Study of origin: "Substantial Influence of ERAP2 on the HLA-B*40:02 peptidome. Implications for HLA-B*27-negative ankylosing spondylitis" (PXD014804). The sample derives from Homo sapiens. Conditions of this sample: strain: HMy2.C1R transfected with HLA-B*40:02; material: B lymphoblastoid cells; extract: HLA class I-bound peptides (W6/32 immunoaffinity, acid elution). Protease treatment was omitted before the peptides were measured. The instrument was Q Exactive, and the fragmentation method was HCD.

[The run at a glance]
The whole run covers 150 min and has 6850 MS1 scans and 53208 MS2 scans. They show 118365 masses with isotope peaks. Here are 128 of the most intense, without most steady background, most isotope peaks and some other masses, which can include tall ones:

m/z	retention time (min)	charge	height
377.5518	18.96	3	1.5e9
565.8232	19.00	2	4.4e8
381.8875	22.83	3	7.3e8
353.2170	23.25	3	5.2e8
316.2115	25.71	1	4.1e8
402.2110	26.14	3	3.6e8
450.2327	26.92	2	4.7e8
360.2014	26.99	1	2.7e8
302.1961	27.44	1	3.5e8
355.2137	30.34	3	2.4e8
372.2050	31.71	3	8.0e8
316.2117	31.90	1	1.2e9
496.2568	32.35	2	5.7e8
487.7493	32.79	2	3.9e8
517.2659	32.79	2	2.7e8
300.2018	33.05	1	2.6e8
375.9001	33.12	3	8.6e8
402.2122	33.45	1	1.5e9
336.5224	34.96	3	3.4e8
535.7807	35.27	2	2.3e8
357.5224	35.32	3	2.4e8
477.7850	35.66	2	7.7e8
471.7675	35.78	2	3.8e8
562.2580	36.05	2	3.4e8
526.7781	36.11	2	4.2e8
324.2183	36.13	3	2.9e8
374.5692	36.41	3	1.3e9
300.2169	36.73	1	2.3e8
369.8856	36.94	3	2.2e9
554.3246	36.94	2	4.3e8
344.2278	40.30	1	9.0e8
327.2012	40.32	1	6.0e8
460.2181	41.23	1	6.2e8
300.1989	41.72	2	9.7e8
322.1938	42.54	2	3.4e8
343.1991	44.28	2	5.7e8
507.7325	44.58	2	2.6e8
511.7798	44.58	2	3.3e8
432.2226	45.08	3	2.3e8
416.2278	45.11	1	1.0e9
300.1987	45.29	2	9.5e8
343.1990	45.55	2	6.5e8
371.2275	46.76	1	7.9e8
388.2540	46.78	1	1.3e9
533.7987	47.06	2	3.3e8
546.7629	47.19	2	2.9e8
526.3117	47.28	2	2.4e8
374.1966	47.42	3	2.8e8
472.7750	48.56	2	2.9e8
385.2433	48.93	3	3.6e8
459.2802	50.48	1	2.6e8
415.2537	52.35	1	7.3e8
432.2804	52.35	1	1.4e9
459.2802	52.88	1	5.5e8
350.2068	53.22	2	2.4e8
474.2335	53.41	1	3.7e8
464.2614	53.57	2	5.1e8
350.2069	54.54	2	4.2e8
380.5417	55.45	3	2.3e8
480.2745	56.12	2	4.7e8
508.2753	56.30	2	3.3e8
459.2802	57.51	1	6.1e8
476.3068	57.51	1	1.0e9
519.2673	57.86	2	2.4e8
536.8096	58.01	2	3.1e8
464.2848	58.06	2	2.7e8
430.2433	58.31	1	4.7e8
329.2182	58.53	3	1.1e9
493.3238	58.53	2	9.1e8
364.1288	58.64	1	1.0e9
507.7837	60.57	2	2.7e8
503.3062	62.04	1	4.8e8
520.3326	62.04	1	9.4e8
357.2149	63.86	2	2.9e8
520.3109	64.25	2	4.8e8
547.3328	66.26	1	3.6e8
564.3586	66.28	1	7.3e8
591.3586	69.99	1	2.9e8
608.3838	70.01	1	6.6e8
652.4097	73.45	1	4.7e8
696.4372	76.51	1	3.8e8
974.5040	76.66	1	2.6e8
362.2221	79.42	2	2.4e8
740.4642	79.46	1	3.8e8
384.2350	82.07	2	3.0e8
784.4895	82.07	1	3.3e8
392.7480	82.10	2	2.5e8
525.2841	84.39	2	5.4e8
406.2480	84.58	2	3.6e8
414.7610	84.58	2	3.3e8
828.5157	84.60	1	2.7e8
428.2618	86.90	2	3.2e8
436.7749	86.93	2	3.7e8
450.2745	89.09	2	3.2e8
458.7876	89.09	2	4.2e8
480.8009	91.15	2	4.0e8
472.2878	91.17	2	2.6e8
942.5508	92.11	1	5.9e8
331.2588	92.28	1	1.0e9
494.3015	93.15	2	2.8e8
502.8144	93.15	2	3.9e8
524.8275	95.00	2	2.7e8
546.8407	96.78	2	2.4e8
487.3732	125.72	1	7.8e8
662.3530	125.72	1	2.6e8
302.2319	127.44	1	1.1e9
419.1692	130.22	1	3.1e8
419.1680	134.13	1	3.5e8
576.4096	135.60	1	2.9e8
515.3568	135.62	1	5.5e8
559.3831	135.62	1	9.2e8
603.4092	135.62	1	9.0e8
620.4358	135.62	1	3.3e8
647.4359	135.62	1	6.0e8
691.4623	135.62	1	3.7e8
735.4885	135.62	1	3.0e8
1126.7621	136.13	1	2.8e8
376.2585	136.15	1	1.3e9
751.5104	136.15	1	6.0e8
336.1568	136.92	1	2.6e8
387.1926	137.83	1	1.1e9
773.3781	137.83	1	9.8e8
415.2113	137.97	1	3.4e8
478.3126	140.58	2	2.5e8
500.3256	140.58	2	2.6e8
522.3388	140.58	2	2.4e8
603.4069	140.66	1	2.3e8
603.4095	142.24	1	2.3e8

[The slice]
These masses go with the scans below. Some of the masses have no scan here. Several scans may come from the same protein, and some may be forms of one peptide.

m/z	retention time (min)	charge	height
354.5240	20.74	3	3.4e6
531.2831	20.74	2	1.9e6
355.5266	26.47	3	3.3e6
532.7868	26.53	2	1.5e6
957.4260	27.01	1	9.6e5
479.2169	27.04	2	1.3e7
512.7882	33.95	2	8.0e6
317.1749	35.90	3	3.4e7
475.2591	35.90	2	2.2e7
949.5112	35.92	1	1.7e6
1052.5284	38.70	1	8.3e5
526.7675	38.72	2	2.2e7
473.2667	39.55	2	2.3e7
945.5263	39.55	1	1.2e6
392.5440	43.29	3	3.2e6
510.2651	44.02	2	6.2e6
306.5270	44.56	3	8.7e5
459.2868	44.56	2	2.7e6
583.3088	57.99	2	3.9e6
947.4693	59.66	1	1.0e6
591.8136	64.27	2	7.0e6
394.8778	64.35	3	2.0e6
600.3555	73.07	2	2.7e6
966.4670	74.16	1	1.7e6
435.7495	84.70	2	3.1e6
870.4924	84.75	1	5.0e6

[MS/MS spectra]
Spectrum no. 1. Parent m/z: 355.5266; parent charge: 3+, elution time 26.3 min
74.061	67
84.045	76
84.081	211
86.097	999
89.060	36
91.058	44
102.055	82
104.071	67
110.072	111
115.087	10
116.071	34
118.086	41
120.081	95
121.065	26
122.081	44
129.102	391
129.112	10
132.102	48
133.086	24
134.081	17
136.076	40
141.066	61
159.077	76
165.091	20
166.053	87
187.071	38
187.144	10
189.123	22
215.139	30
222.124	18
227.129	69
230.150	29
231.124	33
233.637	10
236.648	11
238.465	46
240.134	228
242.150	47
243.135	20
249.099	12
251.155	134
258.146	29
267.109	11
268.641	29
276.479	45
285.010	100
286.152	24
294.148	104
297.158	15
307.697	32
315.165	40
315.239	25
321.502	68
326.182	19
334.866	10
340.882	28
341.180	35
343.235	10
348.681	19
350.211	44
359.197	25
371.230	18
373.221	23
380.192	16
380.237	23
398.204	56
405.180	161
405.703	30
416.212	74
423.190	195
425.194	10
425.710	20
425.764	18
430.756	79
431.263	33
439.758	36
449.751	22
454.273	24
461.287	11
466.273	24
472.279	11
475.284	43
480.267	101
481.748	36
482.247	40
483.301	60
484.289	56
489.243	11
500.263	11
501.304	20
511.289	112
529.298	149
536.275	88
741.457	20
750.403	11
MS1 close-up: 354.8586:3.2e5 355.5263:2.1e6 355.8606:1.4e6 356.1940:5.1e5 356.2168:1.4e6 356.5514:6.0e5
Peak identities: 166.053: y1 | 294.148: y2 | 423.190: y3 | 536.275: y4 | 268.641: y4^2 | 750.403: y6 | 439.758: y7^2 | 187.071: b2 | 315.165: b3 | 416.212: b4 | 529.298: b5 | 230.150: y2-CH4SO | 405.180: y3-H2O | 472.279: y4-CH4SO | 297.158: b3-H2O | 398.204: b4-H2O | 511.289: b5-H2O | 159.077: a2 | 501.304: a5 | 187.144: int(TL-CO) | 215.139: int(TL) | 240.134: int(EK-H2O) | 243.135: int(IE) | 258.146: int(EK) | 343.235: int(KTL) | 371.230: int(IEK) | 74.061: Imm-T | 84.045: Imm-E-H2O | 84.081: Imm-K-NH3 | 86.097: Imm-L/I | 102.055: Imm-E
Shortlist:
1) GEKTLIEKM(ox) (99%)
From: Ubiquitin carboxyl-terminal hydrolase 38 (USP38, Q8NB14)

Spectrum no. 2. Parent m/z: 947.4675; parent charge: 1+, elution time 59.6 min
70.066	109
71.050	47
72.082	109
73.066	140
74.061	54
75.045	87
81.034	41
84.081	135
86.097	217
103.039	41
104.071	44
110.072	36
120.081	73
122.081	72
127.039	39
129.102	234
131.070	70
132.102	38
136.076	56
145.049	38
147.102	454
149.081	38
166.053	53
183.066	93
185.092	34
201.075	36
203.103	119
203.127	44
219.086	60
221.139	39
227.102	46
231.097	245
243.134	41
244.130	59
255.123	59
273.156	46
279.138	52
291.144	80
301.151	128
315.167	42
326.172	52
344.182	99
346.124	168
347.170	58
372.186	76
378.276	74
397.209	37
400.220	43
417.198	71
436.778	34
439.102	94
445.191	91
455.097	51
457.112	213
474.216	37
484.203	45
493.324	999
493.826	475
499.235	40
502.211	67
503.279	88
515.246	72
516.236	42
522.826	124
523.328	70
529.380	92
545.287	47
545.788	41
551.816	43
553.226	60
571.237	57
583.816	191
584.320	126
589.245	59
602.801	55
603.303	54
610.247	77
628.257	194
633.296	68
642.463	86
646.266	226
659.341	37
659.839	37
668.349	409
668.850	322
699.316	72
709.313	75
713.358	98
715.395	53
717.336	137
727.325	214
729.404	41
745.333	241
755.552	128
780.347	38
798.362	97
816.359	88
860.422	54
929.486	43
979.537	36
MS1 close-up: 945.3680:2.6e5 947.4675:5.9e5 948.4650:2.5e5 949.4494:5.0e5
Peak identities: 132.102: y1 | 503.279: y6 | 231.097: b2 | 346.124: b3 | 445.191: b4 | 502.211: b5 | 589.245: b6 | 646.266: b7 | 745.333: b8 | 816.359: b9 | 484.203: b5-H2O | 571.237: b6-H2O | 628.257: b7-H2O | 727.325: b8-H2O | 798.362: b9-H2O | 74.061: a1 | 203.103: a2 | 417.198: a4 | 474.216: a5 | 717.336: a8 | 244.130: int(VGS) | 301.151: int(VGSG) | 315.167: int(SGVA) | 72.082: Imm-V | 86.097: Imm-L/I
Shortlist:
1) TEDVGSGVAL (99%)
From: N-acetylglucosamine-6-phosphate deacetylase (AMDHD2, Q9Y303)

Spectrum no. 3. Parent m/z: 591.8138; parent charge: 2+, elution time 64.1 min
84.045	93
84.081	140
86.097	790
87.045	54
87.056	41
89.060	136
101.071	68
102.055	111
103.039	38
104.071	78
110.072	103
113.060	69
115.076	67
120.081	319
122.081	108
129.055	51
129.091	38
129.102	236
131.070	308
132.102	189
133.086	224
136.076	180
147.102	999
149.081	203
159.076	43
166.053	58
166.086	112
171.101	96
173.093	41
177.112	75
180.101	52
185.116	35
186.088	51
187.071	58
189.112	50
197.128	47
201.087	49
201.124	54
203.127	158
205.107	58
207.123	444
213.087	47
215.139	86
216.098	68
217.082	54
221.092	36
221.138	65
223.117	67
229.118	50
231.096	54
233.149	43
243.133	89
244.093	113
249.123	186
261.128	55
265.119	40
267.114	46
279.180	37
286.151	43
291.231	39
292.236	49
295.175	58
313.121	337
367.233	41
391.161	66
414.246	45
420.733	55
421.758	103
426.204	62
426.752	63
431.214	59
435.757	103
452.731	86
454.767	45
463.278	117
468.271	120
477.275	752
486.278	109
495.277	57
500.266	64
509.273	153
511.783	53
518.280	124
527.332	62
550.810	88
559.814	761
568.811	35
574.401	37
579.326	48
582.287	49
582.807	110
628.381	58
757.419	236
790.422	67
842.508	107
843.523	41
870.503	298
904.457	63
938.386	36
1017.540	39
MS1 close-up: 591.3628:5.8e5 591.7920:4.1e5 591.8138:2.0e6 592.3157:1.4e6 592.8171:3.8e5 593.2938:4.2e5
Peak identities: 166.086: y1 | 313.121: y2 | 426.204: y3 | 286.151: b2 | 414.246: b3 | 527.332: b4 | 628.381: b5 | 757.419: b6 | 870.503: b7 | 435.757: b7^2 | 1017.540: b8 | 509.273: b8^2 | 249.123: y2-CH4SO | 426.752: b7-H2O^2 | 500.266: b8-H2O^2 | 842.508: a7 | 559.814: precursor-CH4SO^2 | 582.807: precursor-H2O^2 | 84.045: Imm-E-H2O | 84.081: Imm-K-NH3 | 86.097: Imm-L/I | 102.055: Imm-E | 120.081: Imm-F
Shortlist:
1) REKLTELM(ox)F (99%)
From: Actin-like protein 6A (ACTL6A, O96019) (or a close relative)

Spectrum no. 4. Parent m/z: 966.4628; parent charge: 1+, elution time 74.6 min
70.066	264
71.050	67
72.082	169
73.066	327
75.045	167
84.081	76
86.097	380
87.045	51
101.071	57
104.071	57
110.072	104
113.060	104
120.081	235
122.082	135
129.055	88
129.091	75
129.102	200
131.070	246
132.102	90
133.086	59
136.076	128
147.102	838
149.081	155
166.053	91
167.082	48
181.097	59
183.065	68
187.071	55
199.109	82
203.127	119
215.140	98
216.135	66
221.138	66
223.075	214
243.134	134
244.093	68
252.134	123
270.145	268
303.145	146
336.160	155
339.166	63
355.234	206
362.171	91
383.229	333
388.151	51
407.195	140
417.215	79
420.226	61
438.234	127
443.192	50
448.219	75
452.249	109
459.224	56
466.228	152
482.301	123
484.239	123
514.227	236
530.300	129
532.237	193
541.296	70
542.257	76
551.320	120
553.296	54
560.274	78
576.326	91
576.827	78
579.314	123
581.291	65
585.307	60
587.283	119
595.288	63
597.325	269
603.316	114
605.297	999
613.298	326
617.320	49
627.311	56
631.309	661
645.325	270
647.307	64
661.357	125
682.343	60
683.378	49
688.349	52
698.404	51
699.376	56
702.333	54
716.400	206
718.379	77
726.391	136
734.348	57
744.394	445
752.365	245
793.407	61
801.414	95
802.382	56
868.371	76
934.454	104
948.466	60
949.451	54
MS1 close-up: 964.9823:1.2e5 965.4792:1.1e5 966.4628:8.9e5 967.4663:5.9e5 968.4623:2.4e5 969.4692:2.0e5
Peak identities: 166.053: y1 | 223.075: y2 | 336.160: y3 | 407.195: y4 | 605.297: y6 | 752.365: y7 | 362.171: b3 | 459.224: b4 | 560.274: b5 | 631.309: b6 | 744.394: b7 | 801.414: b8 | 541.296: y6-CH4SO | 587.283: y6-H2O | 734.348: y7-H2O | 542.257: b5-H2O | 613.298: b6-H2O | 603.316: a6 | 716.400: a7 | 252.134: int(PTA-H2O) | 270.145: int(PTA) | 383.229: int(PTAI) | 417.215: int(FPTA) | 70.066: Imm-P | 72.082: Imm-V | 86.097: Imm-L/I | 120.081: Imm-F
Shortlist:
1) VDFPTAIGM(ox) (99%)
From: Actin-like protein 6A (ACTL6A, O96019)

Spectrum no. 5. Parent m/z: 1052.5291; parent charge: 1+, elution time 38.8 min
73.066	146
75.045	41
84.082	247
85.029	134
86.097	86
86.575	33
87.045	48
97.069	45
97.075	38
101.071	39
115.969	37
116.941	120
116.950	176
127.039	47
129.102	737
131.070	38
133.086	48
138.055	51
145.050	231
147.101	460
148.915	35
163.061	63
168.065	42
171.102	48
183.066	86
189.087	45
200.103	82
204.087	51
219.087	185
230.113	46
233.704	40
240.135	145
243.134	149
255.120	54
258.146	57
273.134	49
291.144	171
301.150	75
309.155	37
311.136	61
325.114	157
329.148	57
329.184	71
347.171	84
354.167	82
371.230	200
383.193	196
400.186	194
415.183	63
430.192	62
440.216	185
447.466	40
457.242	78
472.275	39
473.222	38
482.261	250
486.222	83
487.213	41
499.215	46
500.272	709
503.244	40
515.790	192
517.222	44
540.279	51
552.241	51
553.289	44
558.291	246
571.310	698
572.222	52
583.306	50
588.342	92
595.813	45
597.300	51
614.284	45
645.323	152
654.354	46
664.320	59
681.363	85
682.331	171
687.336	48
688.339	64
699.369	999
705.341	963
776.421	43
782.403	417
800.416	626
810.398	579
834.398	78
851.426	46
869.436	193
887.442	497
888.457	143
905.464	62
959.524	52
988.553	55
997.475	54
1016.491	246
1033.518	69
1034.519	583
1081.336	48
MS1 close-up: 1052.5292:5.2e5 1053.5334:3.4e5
Peak identities: 354.167: y3 | 810.398: y7 | 243.134: b2 | 371.230: b3 | 500.272: b4 | 571.310: b5 | 699.369: b6 | 800.416: b7 | 887.442: b8 | 482.261: b4-H2O | 681.363: b6-H2O | 782.403: b7-H2O | 869.436: b8-H2O | 472.275: a4 | 1034.519: precursor-H2O | 189.087: int(TS) | 200.103: int(AQ) | 230.113: int(QT) | 240.135: int(EK-H2O) | 258.146: int(EK) | 301.150: int(AQT) | 311.136: int(EAQ-H2O) | 329.148: int(EAQ) | 329.184: int(KEA) | 430.192: int(EAQT) | 457.242: int(KEAQ) | 84.082: Imm-K-NH3 | 86.097: Imm-L/I | 101.071: Imm-Q
Shortlist:
1) LEKEAQTSF (99%)
From: ATP-dependent RNA helicase DDX1 (DDX1, Q92499)

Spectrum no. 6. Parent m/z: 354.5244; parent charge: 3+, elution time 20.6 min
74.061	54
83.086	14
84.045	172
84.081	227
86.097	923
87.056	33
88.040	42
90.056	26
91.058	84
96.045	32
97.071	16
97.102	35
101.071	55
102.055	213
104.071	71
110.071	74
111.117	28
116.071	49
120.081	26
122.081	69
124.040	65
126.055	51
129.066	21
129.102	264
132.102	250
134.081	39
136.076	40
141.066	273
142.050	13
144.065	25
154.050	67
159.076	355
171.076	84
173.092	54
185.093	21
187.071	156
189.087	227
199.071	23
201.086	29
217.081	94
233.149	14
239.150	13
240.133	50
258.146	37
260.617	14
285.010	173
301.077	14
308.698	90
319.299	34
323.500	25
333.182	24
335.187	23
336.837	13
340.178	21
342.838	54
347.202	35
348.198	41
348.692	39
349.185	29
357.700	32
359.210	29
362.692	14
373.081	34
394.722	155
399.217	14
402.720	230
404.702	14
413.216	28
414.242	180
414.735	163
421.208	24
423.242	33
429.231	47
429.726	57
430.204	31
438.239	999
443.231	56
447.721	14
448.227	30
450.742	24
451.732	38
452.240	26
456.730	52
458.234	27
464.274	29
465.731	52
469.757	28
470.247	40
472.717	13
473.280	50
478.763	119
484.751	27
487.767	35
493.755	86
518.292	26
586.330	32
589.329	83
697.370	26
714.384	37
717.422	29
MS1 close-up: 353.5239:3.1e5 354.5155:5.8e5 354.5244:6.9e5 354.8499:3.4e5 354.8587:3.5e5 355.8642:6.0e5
Peak identities: 132.102: y1 | 233.149: y2 | 518.292: y4 | 589.329: y5 | 717.422: y6 | 359.210: y6^2 | 423.242: y7^2 | 487.767: y8^2 | 217.081: b2 | 465.731: b8^2 | 414.242: y7-H2O^2 | 414.735: y7-NH3^2 | 478.763: y8-H2O^2 | 199.071: b2-H2O | 456.730: b8-H2O^2 | 189.087: a2 | 458.234: int(ARET) | 74.061: Imm-T | 84.045: Imm-E-H2O | 84.081: Imm-K-NH3 | 86.097: Imm-L/I | 101.071: Imm-Q | 102.055: Imm-E
Shortlist:
1) SEQKARETL (99%)
From: Glutamine--tRNA ligase (QARS1, P47897)

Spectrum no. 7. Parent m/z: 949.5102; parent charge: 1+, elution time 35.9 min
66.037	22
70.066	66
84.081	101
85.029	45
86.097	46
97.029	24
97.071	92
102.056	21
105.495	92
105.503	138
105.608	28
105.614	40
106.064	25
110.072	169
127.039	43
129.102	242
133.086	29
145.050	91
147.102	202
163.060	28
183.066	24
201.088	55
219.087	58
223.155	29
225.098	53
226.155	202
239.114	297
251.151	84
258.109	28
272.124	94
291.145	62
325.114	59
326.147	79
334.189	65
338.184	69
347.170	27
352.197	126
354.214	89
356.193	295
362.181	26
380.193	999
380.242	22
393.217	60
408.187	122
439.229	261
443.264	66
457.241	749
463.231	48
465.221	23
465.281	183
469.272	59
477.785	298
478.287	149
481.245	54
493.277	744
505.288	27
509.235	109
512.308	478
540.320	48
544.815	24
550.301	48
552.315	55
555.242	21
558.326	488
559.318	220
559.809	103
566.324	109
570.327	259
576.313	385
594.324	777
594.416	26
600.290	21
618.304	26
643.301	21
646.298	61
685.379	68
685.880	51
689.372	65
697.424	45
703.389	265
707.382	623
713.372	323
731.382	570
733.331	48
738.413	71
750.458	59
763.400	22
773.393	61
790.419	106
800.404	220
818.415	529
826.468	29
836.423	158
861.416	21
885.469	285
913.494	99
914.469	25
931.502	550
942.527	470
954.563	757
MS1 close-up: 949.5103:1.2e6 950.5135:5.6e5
Peak identities: 356.193: y3 | 457.241: y4 | 570.327: y5 | 707.382: y6 | 836.423: y7 | 380.193: b3 | 493.277: b4 | 594.324: b5 | 731.382: b6 | 818.415: b7 | 338.184: y3-H2O | 439.229: y4-H2O | 552.315: y5-H2O | 689.372: y6-H2O | 576.313: b5-H2O | 713.372: b6-H2O | 800.404: b7-H2O | 352.197: a3 | 465.281: a4 | 703.389: a6 | 790.419: a7 | 931.502: precursor-H2O | 223.155: int(HI-CO) | 225.098: int(HS) | 239.114: int(TH) | 251.151: int(HI) | 326.147: int(THS) | 86.097: Imm-L/I | 102.056: Imm-E | 110.072: Imm-H
Shortlist:
1) IEHITHSL (90%)
2) LEHITHSL (5%)
These differ only by I and L, which have the same mass.
From: Glutamine--tRNA ligase (QARS1, P47897) (or a close relative)

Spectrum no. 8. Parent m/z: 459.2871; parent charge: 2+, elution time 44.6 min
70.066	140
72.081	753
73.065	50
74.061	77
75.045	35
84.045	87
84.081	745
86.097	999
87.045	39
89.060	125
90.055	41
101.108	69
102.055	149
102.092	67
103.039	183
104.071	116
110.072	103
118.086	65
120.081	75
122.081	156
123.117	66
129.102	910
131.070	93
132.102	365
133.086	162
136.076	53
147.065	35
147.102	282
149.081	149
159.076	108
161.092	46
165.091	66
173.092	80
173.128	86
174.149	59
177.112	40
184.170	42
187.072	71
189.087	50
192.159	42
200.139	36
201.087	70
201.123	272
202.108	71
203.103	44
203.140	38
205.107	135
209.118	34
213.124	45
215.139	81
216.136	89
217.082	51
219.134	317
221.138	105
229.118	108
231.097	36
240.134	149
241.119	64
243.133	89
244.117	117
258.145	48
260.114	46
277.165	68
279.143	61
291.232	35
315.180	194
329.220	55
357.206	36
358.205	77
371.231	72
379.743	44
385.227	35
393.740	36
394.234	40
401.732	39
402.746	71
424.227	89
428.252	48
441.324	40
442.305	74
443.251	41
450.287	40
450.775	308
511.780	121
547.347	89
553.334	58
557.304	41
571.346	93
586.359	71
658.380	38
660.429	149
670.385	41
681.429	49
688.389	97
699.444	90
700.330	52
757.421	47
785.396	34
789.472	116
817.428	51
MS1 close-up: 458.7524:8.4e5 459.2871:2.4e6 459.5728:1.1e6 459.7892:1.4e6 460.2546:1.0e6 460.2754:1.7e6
Peak identities: 132.102: y1 | 219.134: y2 | 547.347: y5 | 660.429: y6 | 789.472: y7 | 258.145: b2 | 371.231: b3 | 586.359: b5 | 699.444: b6 | 393.740: b7^2 | 201.123: y2-H2O | 442.305: y4-H2O | 240.134: b2-H2O | 241.119: b2-NH3 | 681.429: b6-H2O | 385.227: b7-NH3^2 | 101.108: a1 | 450.287: precursor-H2O^2 | 450.775: precursor-NH3^2 | 329.220: int(ISK) | 84.045: Imm-E-H2O | 84.081: Imm-K-NH3 | 86.097: Imm-L/I | 102.055: Imm-E
Shortlist:
1) KEISKISL (99%)
From: Structural maintenance of chromosomes protein 4 (SMC4, Q9NTJ3)

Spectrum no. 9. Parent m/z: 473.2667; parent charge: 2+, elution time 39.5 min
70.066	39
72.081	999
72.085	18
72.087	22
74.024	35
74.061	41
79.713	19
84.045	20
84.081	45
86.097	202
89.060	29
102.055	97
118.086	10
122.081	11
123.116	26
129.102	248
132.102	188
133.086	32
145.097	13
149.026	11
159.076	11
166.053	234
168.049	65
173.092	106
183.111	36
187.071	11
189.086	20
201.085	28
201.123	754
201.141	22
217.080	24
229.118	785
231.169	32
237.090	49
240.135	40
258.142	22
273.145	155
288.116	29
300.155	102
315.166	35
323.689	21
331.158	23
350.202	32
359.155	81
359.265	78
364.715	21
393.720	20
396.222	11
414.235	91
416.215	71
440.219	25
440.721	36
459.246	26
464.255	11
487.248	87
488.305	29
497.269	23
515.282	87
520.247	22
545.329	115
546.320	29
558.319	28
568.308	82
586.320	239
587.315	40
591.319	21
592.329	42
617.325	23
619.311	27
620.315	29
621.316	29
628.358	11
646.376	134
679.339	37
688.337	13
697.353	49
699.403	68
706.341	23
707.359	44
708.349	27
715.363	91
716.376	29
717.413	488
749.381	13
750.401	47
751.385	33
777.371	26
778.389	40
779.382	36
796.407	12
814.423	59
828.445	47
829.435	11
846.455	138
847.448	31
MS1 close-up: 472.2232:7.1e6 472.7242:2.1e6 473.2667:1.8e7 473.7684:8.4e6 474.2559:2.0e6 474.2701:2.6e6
Peak identities: 132.102: y1 | 231.169: y2 | 359.265: y3 | 488.305: y4 | 545.329: y5 | 646.376: y6 | 323.689: y6^2 | 717.413: y7 | 846.455: y8 | 229.118: b2 | 300.155: b3 | 715.363: b7 | 814.423: b8 | 628.358: y6-H2O | 699.403: y7-H2O | 350.202: y7-H2O^2 | 828.445: y8-H2O | 829.435: y8-NH3 | 440.219: b5-H2O | 697.353: b7-H2O | 201.123: a2 | 464.255: precursor-H2O^2 | 145.097: int(AT-CO) | 159.076: int(TG) | 173.092: int(AT) | 187.071: int(GE) | 201.085: int(EA) | 240.135: int(EK-H2O) | 258.142: int(EK) | 288.116: int(TGE) | 315.166: int(GEK) | 359.155: int(EATG) | 414.235: int(GEKV) | 416.215: int(TGEK) | 72.081: Imm-V | 74.061: Imm-T | 84.045: Imm-E-H2O | 84.081: Imm-K-NH3 | 86.097: Imm-L/I | 102.055: Imm-E
Shortlist:
1) VEATGEKVL (99%)
From: Protein UXT (UXT, Q9UBK9)

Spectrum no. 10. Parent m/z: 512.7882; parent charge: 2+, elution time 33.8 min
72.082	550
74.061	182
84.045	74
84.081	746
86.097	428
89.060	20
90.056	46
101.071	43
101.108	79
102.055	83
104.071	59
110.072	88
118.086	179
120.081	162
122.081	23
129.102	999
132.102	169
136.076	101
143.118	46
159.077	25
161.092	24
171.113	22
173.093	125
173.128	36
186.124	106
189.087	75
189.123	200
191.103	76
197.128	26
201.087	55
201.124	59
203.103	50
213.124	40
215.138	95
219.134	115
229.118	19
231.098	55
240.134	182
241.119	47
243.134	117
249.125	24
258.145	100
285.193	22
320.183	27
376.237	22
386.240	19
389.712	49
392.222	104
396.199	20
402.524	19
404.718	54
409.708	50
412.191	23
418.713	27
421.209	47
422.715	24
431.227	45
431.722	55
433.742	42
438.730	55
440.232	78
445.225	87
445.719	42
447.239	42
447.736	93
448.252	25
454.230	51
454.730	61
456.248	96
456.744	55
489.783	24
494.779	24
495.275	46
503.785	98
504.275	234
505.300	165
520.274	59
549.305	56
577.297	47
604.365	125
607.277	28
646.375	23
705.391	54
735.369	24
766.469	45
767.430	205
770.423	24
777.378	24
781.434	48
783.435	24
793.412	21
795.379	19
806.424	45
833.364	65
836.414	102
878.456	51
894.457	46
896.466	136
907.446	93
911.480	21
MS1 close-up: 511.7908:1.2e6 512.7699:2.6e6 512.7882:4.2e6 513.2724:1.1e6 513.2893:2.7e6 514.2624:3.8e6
Peak identities: 132.102: y1 | 219.134: y2 | 320.183: y3 | 505.300: y5 | 604.365: y6 | 767.430: y7 | 896.466: y8 | 258.145: b2 | 421.209: b3 | 520.274: b4 | 577.297: b5 | 705.391: b6 | 447.239: b8^2 | 201.124: y2-H2O | 878.456: y8-H2O | 440.232: y8-NH3^2 | 240.134: b2-H2O | 241.119: b2-NH3 | 438.730: b8-NH3^2 | 101.108: a1 | 549.305: a5 | 503.785: precursor-H2O^2 | 504.275: precursor-NH3^2 | 285.193: int(VGK) | 448.252: int(YVGK) | 72.082: Imm-V | 74.061: Imm-T | 84.045: Imm-E-H2O | 84.081: Imm-K-NH3 | 86.097: Imm-L/I | 102.055: Imm-E | 136.076: Imm-Y
Shortlist:
1) KEYVGKTSL (99%)
From: Ras-related protein Rab-24 (RAB24, Q969Q5)
Apparently also in the isolation window: KEKDSFTAV (2+), giving 118.086: y1 | 189.123: y2 | 386.240: b3 | 735.369: b6 | 836.414: b7 | 907.446: b8

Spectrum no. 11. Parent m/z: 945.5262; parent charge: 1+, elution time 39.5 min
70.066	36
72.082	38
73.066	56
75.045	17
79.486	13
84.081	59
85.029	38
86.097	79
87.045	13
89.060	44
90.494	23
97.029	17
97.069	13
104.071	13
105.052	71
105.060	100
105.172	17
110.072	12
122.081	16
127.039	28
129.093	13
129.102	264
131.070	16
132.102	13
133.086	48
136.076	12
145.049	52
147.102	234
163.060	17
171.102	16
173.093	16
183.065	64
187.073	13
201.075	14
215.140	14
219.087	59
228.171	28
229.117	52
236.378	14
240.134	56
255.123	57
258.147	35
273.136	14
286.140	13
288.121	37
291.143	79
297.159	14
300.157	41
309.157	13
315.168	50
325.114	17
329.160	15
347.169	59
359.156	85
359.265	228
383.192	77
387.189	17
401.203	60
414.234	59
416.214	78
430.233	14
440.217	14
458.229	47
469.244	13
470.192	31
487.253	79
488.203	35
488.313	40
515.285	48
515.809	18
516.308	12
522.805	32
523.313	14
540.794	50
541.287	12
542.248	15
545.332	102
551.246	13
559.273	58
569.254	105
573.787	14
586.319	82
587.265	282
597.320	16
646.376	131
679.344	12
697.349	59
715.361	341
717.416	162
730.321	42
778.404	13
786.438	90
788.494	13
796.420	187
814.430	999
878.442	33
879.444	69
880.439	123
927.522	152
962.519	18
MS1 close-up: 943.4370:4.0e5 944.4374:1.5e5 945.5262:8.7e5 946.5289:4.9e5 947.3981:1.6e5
The same neutral mass as scan 9, in a different charge state and at about the same time. Shared peaks include that scan's b7, b8, y1, y3, y4, y5, y6 and y7.
Peak identities: 132.102: y1 | 359.265: y3 | 488.313: y4 | 545.332: y5 | 646.376: y6 | 717.416: y7 | 229.117: b2 | 300.157: b3 | 401.203: b4 | 458.229: b5 | 587.265: b6 | 715.361: b7 | 814.430: b8 | 383.192: b4-H2O | 440.217: b5-H2O | 569.254: b6-H2O | 697.349: b7-H2O | 796.420: b8-H2O | 430.233: a5 | 559.273: a6 | 786.438: a8 | 927.522: precursor-H2O | 173.093: int(AT) | 228.171: int(KV) | 240.134: int(EK-H2O) | 258.147: int(EK) | 288.121: int(TGE) | 315.168: int(GEK) | 359.156: int(EATG) | 414.234: int(GEKV) | 416.214: int(TGEK) | 72.082: Imm-V | 84.081: Imm-K-NH3 | 86.097: Imm-L/I
Shortlist:
1) VEATGEKVL (99%)
From: Protein UXT (UXT, Q9UBK9)

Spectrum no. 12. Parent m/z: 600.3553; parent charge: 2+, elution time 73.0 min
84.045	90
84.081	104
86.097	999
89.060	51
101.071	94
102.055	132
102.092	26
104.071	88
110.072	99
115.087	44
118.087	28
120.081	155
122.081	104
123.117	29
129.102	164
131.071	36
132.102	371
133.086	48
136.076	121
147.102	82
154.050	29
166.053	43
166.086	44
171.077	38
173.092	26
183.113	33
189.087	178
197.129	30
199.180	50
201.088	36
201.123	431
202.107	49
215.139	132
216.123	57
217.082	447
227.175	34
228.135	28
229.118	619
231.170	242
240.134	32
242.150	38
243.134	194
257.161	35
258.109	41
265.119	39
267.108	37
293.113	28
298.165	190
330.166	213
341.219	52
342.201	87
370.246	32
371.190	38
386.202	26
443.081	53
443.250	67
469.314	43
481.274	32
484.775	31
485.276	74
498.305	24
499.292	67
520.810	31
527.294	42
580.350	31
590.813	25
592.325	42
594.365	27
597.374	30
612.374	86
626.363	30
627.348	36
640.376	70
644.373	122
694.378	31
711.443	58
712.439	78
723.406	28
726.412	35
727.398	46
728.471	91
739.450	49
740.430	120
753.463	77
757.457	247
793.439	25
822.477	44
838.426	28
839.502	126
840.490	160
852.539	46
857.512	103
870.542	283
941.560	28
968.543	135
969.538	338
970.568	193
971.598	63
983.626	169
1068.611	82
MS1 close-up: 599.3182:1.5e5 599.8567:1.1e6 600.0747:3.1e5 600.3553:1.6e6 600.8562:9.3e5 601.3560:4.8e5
Peak identities: 132.102: y1 | 231.170: y2 | 644.373: y5 | 757.457: y6 | 870.542: y7 | 983.626: y8 | 217.082: b2 | 330.166: b3 | 443.250: b4 | 712.439: b6 | 840.490: b7 | 969.538: b8 | 485.276: b8^2 | 1068.611: b9 | 342.201: y3-H2O | 626.363: y5-H2O | 627.348: y5-NH3 | 739.450: y6-H2O | 740.430: y6-NH3 | 852.539: y7-H2O | 822.477: b7-H2O | 189.087: a2 | 199.180: int(II-CO) | 201.123: int(EV-CO) | 215.139: int(EI-CO) | 227.175: int(II) | 229.118: int(EV) | 243.134: int(EI) | 258.109: int(QE) | 527.294: int(LRQE) | 84.045: Imm-E-H2O | 86.097: Imm-L/I | 101.071: Imm-Q | 102.055: Imm-E
Shortlist:
1) SEIILRQEVL (99%)
From: GPI alpha-1,4-mannosyltransferase I, stabilizing subunit (PIGX, Q8TBF5)

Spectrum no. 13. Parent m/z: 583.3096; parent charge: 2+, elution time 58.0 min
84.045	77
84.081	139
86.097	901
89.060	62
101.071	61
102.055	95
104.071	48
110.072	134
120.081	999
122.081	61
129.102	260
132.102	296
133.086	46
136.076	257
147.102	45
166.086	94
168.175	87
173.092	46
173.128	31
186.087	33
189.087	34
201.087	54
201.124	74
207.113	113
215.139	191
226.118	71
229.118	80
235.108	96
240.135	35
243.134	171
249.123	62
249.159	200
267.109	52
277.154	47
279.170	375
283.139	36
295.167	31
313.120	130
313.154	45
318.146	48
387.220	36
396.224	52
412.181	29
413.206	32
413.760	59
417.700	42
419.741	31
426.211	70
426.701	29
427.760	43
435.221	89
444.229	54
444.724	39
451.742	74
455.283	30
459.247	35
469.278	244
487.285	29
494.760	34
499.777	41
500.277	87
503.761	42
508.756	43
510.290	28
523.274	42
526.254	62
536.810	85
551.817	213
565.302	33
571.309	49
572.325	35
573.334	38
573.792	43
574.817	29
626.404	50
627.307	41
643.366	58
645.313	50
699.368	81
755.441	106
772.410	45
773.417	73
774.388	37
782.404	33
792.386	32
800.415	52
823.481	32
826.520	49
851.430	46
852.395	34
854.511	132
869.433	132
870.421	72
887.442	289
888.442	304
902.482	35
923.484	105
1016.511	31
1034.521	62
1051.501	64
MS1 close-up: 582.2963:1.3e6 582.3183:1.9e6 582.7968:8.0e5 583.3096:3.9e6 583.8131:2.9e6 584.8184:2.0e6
Compared with scan 5, this peptide measures about 113.08 Da heavier. Shared peaks include scan 5's b2, b4, b5, b6, b7 and b8. Shifted by that mass: that scan's y7 to 923.484 (y8 here).
Peak identities: 132.102: y1 | 279.170: y2 | 923.484: y8 | 243.134: b2 | 500.277: b4 | 571.309: b5 | 699.368: b6 | 800.415: b7 | 887.442: b8 | 444.229: b8^2 | 1034.521: b9 | 277.154: b5-H2O^2 | 782.404: b7-H2O | 869.433: b8-H2O | 870.421: b8-NH3 | 435.221: b8-H2O^2 | 1016.511: b9-H2O | 508.756: b9-H2O^2 | 215.139: a2 | 173.092: int(EA-CO) | 189.087: int(TS) | 201.087: int(EA) | 207.113: int(SF-CO) | 235.108: int(SF) | 84.045: Imm-E-H2O | 84.081: Imm-K-NH3 | 86.097: Imm-L/I | 101.071: Imm-Q | 102.055: Imm-E | 120.081: Imm-F | 888.442: b8 13C
Shortlist:
1) LEKEAQTSFL (99%)
From: ATP-dependent RNA helicase DDX1 (DDX1, Q92499)

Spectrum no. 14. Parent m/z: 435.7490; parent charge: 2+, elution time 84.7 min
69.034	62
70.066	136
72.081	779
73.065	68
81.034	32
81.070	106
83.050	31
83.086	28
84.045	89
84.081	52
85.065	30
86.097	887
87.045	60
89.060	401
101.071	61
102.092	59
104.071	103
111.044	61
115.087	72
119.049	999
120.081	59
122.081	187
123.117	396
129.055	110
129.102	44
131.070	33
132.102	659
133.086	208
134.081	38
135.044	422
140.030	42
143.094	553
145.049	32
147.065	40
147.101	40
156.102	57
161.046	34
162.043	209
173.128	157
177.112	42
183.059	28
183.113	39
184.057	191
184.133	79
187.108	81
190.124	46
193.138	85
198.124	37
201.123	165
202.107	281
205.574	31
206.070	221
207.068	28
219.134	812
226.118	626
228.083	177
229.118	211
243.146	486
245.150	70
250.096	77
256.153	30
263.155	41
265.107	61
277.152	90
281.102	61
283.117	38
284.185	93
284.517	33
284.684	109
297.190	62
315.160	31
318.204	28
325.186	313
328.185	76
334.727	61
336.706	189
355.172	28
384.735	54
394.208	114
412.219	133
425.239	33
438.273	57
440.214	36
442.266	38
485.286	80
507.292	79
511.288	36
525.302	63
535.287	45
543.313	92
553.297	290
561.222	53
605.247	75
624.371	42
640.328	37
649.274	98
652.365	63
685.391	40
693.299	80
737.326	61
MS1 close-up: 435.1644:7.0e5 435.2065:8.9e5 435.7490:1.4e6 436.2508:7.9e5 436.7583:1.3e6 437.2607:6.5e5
Peak identities: 132.102: y1 | 219.134: y2 | 318.204: y3 | 543.313: y5 | 229.118: b2 | 328.185: b3 | 425.239: b4 | 553.297: b5 | 652.365: b6 | 525.302: y5-H2O | 624.371: y6-H2O | 535.287: b5-H2O | 201.123: a2 | 325.186: int(VPQ) | 412.219: int(PQVS) | 440.214: int(DVPQ) | 70.066: Imm-P | 72.081: Imm-V | 84.045: Imm-Q-NH3 | 86.097: Imm-L/I | 101.071: Imm-Q
Shortlist:
1) LDVPQVSL (99%)
From: Eukaryotic initiation factor 4A-III (EIF4A3, P38919)

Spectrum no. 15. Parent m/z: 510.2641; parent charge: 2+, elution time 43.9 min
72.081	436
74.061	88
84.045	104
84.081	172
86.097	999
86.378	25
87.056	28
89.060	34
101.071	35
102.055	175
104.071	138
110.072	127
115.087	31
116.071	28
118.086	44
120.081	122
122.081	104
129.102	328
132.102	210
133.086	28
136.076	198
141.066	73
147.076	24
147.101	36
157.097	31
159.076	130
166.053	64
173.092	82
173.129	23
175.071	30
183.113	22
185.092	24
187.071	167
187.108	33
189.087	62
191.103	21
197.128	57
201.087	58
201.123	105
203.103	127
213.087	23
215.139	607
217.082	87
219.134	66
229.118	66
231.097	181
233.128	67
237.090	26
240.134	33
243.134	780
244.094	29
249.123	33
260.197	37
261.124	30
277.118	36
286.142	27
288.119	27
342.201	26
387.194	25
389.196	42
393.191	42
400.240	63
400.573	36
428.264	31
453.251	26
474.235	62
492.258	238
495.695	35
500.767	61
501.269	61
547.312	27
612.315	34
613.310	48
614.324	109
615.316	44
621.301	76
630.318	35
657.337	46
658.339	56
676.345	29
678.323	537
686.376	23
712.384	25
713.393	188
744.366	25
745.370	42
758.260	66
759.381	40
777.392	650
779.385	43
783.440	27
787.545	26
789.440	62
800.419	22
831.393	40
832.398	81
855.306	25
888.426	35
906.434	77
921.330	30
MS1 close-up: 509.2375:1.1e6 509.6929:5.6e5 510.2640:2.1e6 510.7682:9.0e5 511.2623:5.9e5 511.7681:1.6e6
Peak identities: 166.053: y1 | 237.090: y2 | 393.191: y3 | 492.258: y4 | 621.301: y5 | 678.323: y6 | 777.392: y7 | 389.196: y7^2 | 906.434: y8 | 243.134: b2 | 342.201: b3 | 783.440: b7 | 173.092: y2-CH4SO | 428.264: y4-CH4SO | 614.324: y6-CH4SO | 713.393: y7-CH4SO | 759.381: y7-H2O | 888.426: y8-H2O | 215.139: a2 | 129.102: int(VG-CO) | 157.097: int(VG) | 159.076: int(GE-CO) | 187.071: int(GE) | 201.123: int(EV-CO) | 229.118: int(EV) | 72.081: Imm-V | 84.045: Imm-E-H2O | 86.097: Imm-L/I | 102.055: Imm-E
Shortlist:
1) LEVGEVRAM(ox) (99%)
From: GTPase-activating protein and VPS9 domain-containing protein 1 (GAPVD1, Q14C86)

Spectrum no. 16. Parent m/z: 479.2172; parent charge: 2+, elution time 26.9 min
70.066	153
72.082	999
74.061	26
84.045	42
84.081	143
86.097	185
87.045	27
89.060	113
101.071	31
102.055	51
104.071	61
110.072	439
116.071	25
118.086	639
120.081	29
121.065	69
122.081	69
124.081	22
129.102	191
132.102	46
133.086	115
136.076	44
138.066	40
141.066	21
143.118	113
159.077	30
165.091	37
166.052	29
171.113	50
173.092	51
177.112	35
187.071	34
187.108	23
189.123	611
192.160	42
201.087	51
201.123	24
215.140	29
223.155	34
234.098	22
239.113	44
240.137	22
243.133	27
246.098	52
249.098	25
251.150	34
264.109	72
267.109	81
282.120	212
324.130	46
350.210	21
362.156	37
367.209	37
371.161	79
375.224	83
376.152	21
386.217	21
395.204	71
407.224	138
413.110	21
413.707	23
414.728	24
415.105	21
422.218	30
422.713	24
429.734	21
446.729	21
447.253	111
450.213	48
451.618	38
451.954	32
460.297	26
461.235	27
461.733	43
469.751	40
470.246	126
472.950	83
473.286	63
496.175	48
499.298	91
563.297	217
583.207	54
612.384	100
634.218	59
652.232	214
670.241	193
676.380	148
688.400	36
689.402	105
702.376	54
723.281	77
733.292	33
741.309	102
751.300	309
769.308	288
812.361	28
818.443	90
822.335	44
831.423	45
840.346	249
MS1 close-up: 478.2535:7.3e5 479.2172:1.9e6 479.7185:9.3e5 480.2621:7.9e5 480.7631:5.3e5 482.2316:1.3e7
Peak identities: 118.086: y1 | 189.123: y2 | 375.224: y4 | 187.071: b2 | 324.130: b3 | 496.175: b5 | 583.207: b6 | 670.241: b7 | 769.308: b8 | 840.346: b9 | 171.113: y2-H2O | 652.232: b7-H2O | 751.300: b8-H2O | 376.152: b8-H2O^2 | 822.335: b9-H2O | 159.077: a2 | 187.108: int(SV) | 239.113: int(EH-CO) | 249.098: int(EH-H2O) | 267.109: int(EH) | 72.082: Imm-V | 84.045: Imm-E-H2O | 102.055: Imm-E | 110.072: Imm-H
Shortlist:
1) GEHGDSSVAV (99%)
From: L-lactate dehydrogenase B chain (LDHB, P07195)

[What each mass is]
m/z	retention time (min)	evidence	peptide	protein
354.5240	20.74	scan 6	SEQKARETL	QARS1
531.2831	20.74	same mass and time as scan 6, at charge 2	SEQKARETL	QARS1
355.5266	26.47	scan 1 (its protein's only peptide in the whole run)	GEKTLIEKM(ox)	USP38 (rests on one peptide)
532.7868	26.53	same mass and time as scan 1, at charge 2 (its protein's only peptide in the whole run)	GEKTLIEKM(ox)	USP38 (rests on one peptide)
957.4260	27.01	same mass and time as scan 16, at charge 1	GEHGDSSVAV	LDHB
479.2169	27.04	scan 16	GEHGDSSVAV	LDHB
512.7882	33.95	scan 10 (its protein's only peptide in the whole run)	KEYVGKTSL	RAB24 (rests on one peptide)
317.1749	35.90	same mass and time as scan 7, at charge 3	IEHITHSL	QARS1 (or a close relative)
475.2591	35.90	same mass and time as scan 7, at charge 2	IEHITHSL	QARS1 (or a close relative)
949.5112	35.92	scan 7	IEHITHSL	QARS1 (or a close relative)
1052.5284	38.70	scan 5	LEKEAQTSF	DDX1
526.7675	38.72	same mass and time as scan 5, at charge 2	LEKEAQTSF	DDX1
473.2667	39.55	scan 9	VEATGEKVL	UXT
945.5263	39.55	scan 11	VEATGEKVL	UXT
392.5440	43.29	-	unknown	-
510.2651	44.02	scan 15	LEVGEVRAM(ox)	GAPVD1
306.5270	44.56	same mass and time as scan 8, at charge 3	KEISKISL	SMC4
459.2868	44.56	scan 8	KEISKISL	SMC4
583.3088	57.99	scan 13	LEKEAQTSFL	DDX1
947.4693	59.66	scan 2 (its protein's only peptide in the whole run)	TEDVGSGVAL	AMDHD2 (rests on one peptide)
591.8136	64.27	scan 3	REKLTELM(ox)F	ACTL6A (or a close relative)
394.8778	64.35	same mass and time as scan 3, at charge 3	REKLTELM(ox)F	ACTL6A (or a close relative)
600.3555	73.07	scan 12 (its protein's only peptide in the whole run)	SEIILRQEVL	PIGX (rests on one peptide)
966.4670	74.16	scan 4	VDFPTAIGM(ox)	ACTL6A
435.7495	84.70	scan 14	LDVPQVSL	EIF4A3
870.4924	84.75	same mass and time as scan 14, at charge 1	LDVPQVSL	EIF4A3

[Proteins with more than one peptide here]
- Scans 3 and 4: 2 peptides of Actin-like protein 6A (ACTL6A, O96019). These scans cover residues 35-43 and 133-141 of its 429 residues. 1 of the peptides could also come from a close relative.
- Scans 5 and 13: 2 peptides of ATP-dependent RNA helicase DDX1 (DDX1, Q92499). These scans cover residues 718-727 of its 740 residues.
- Scans 6 and 7: 2 peptides of Glutamine--tRNA ligase (QARS1, P47897). These scans cover residues 16-24 and 448-455 of its 775 residues. 1 of the peptides could also come from a close relative.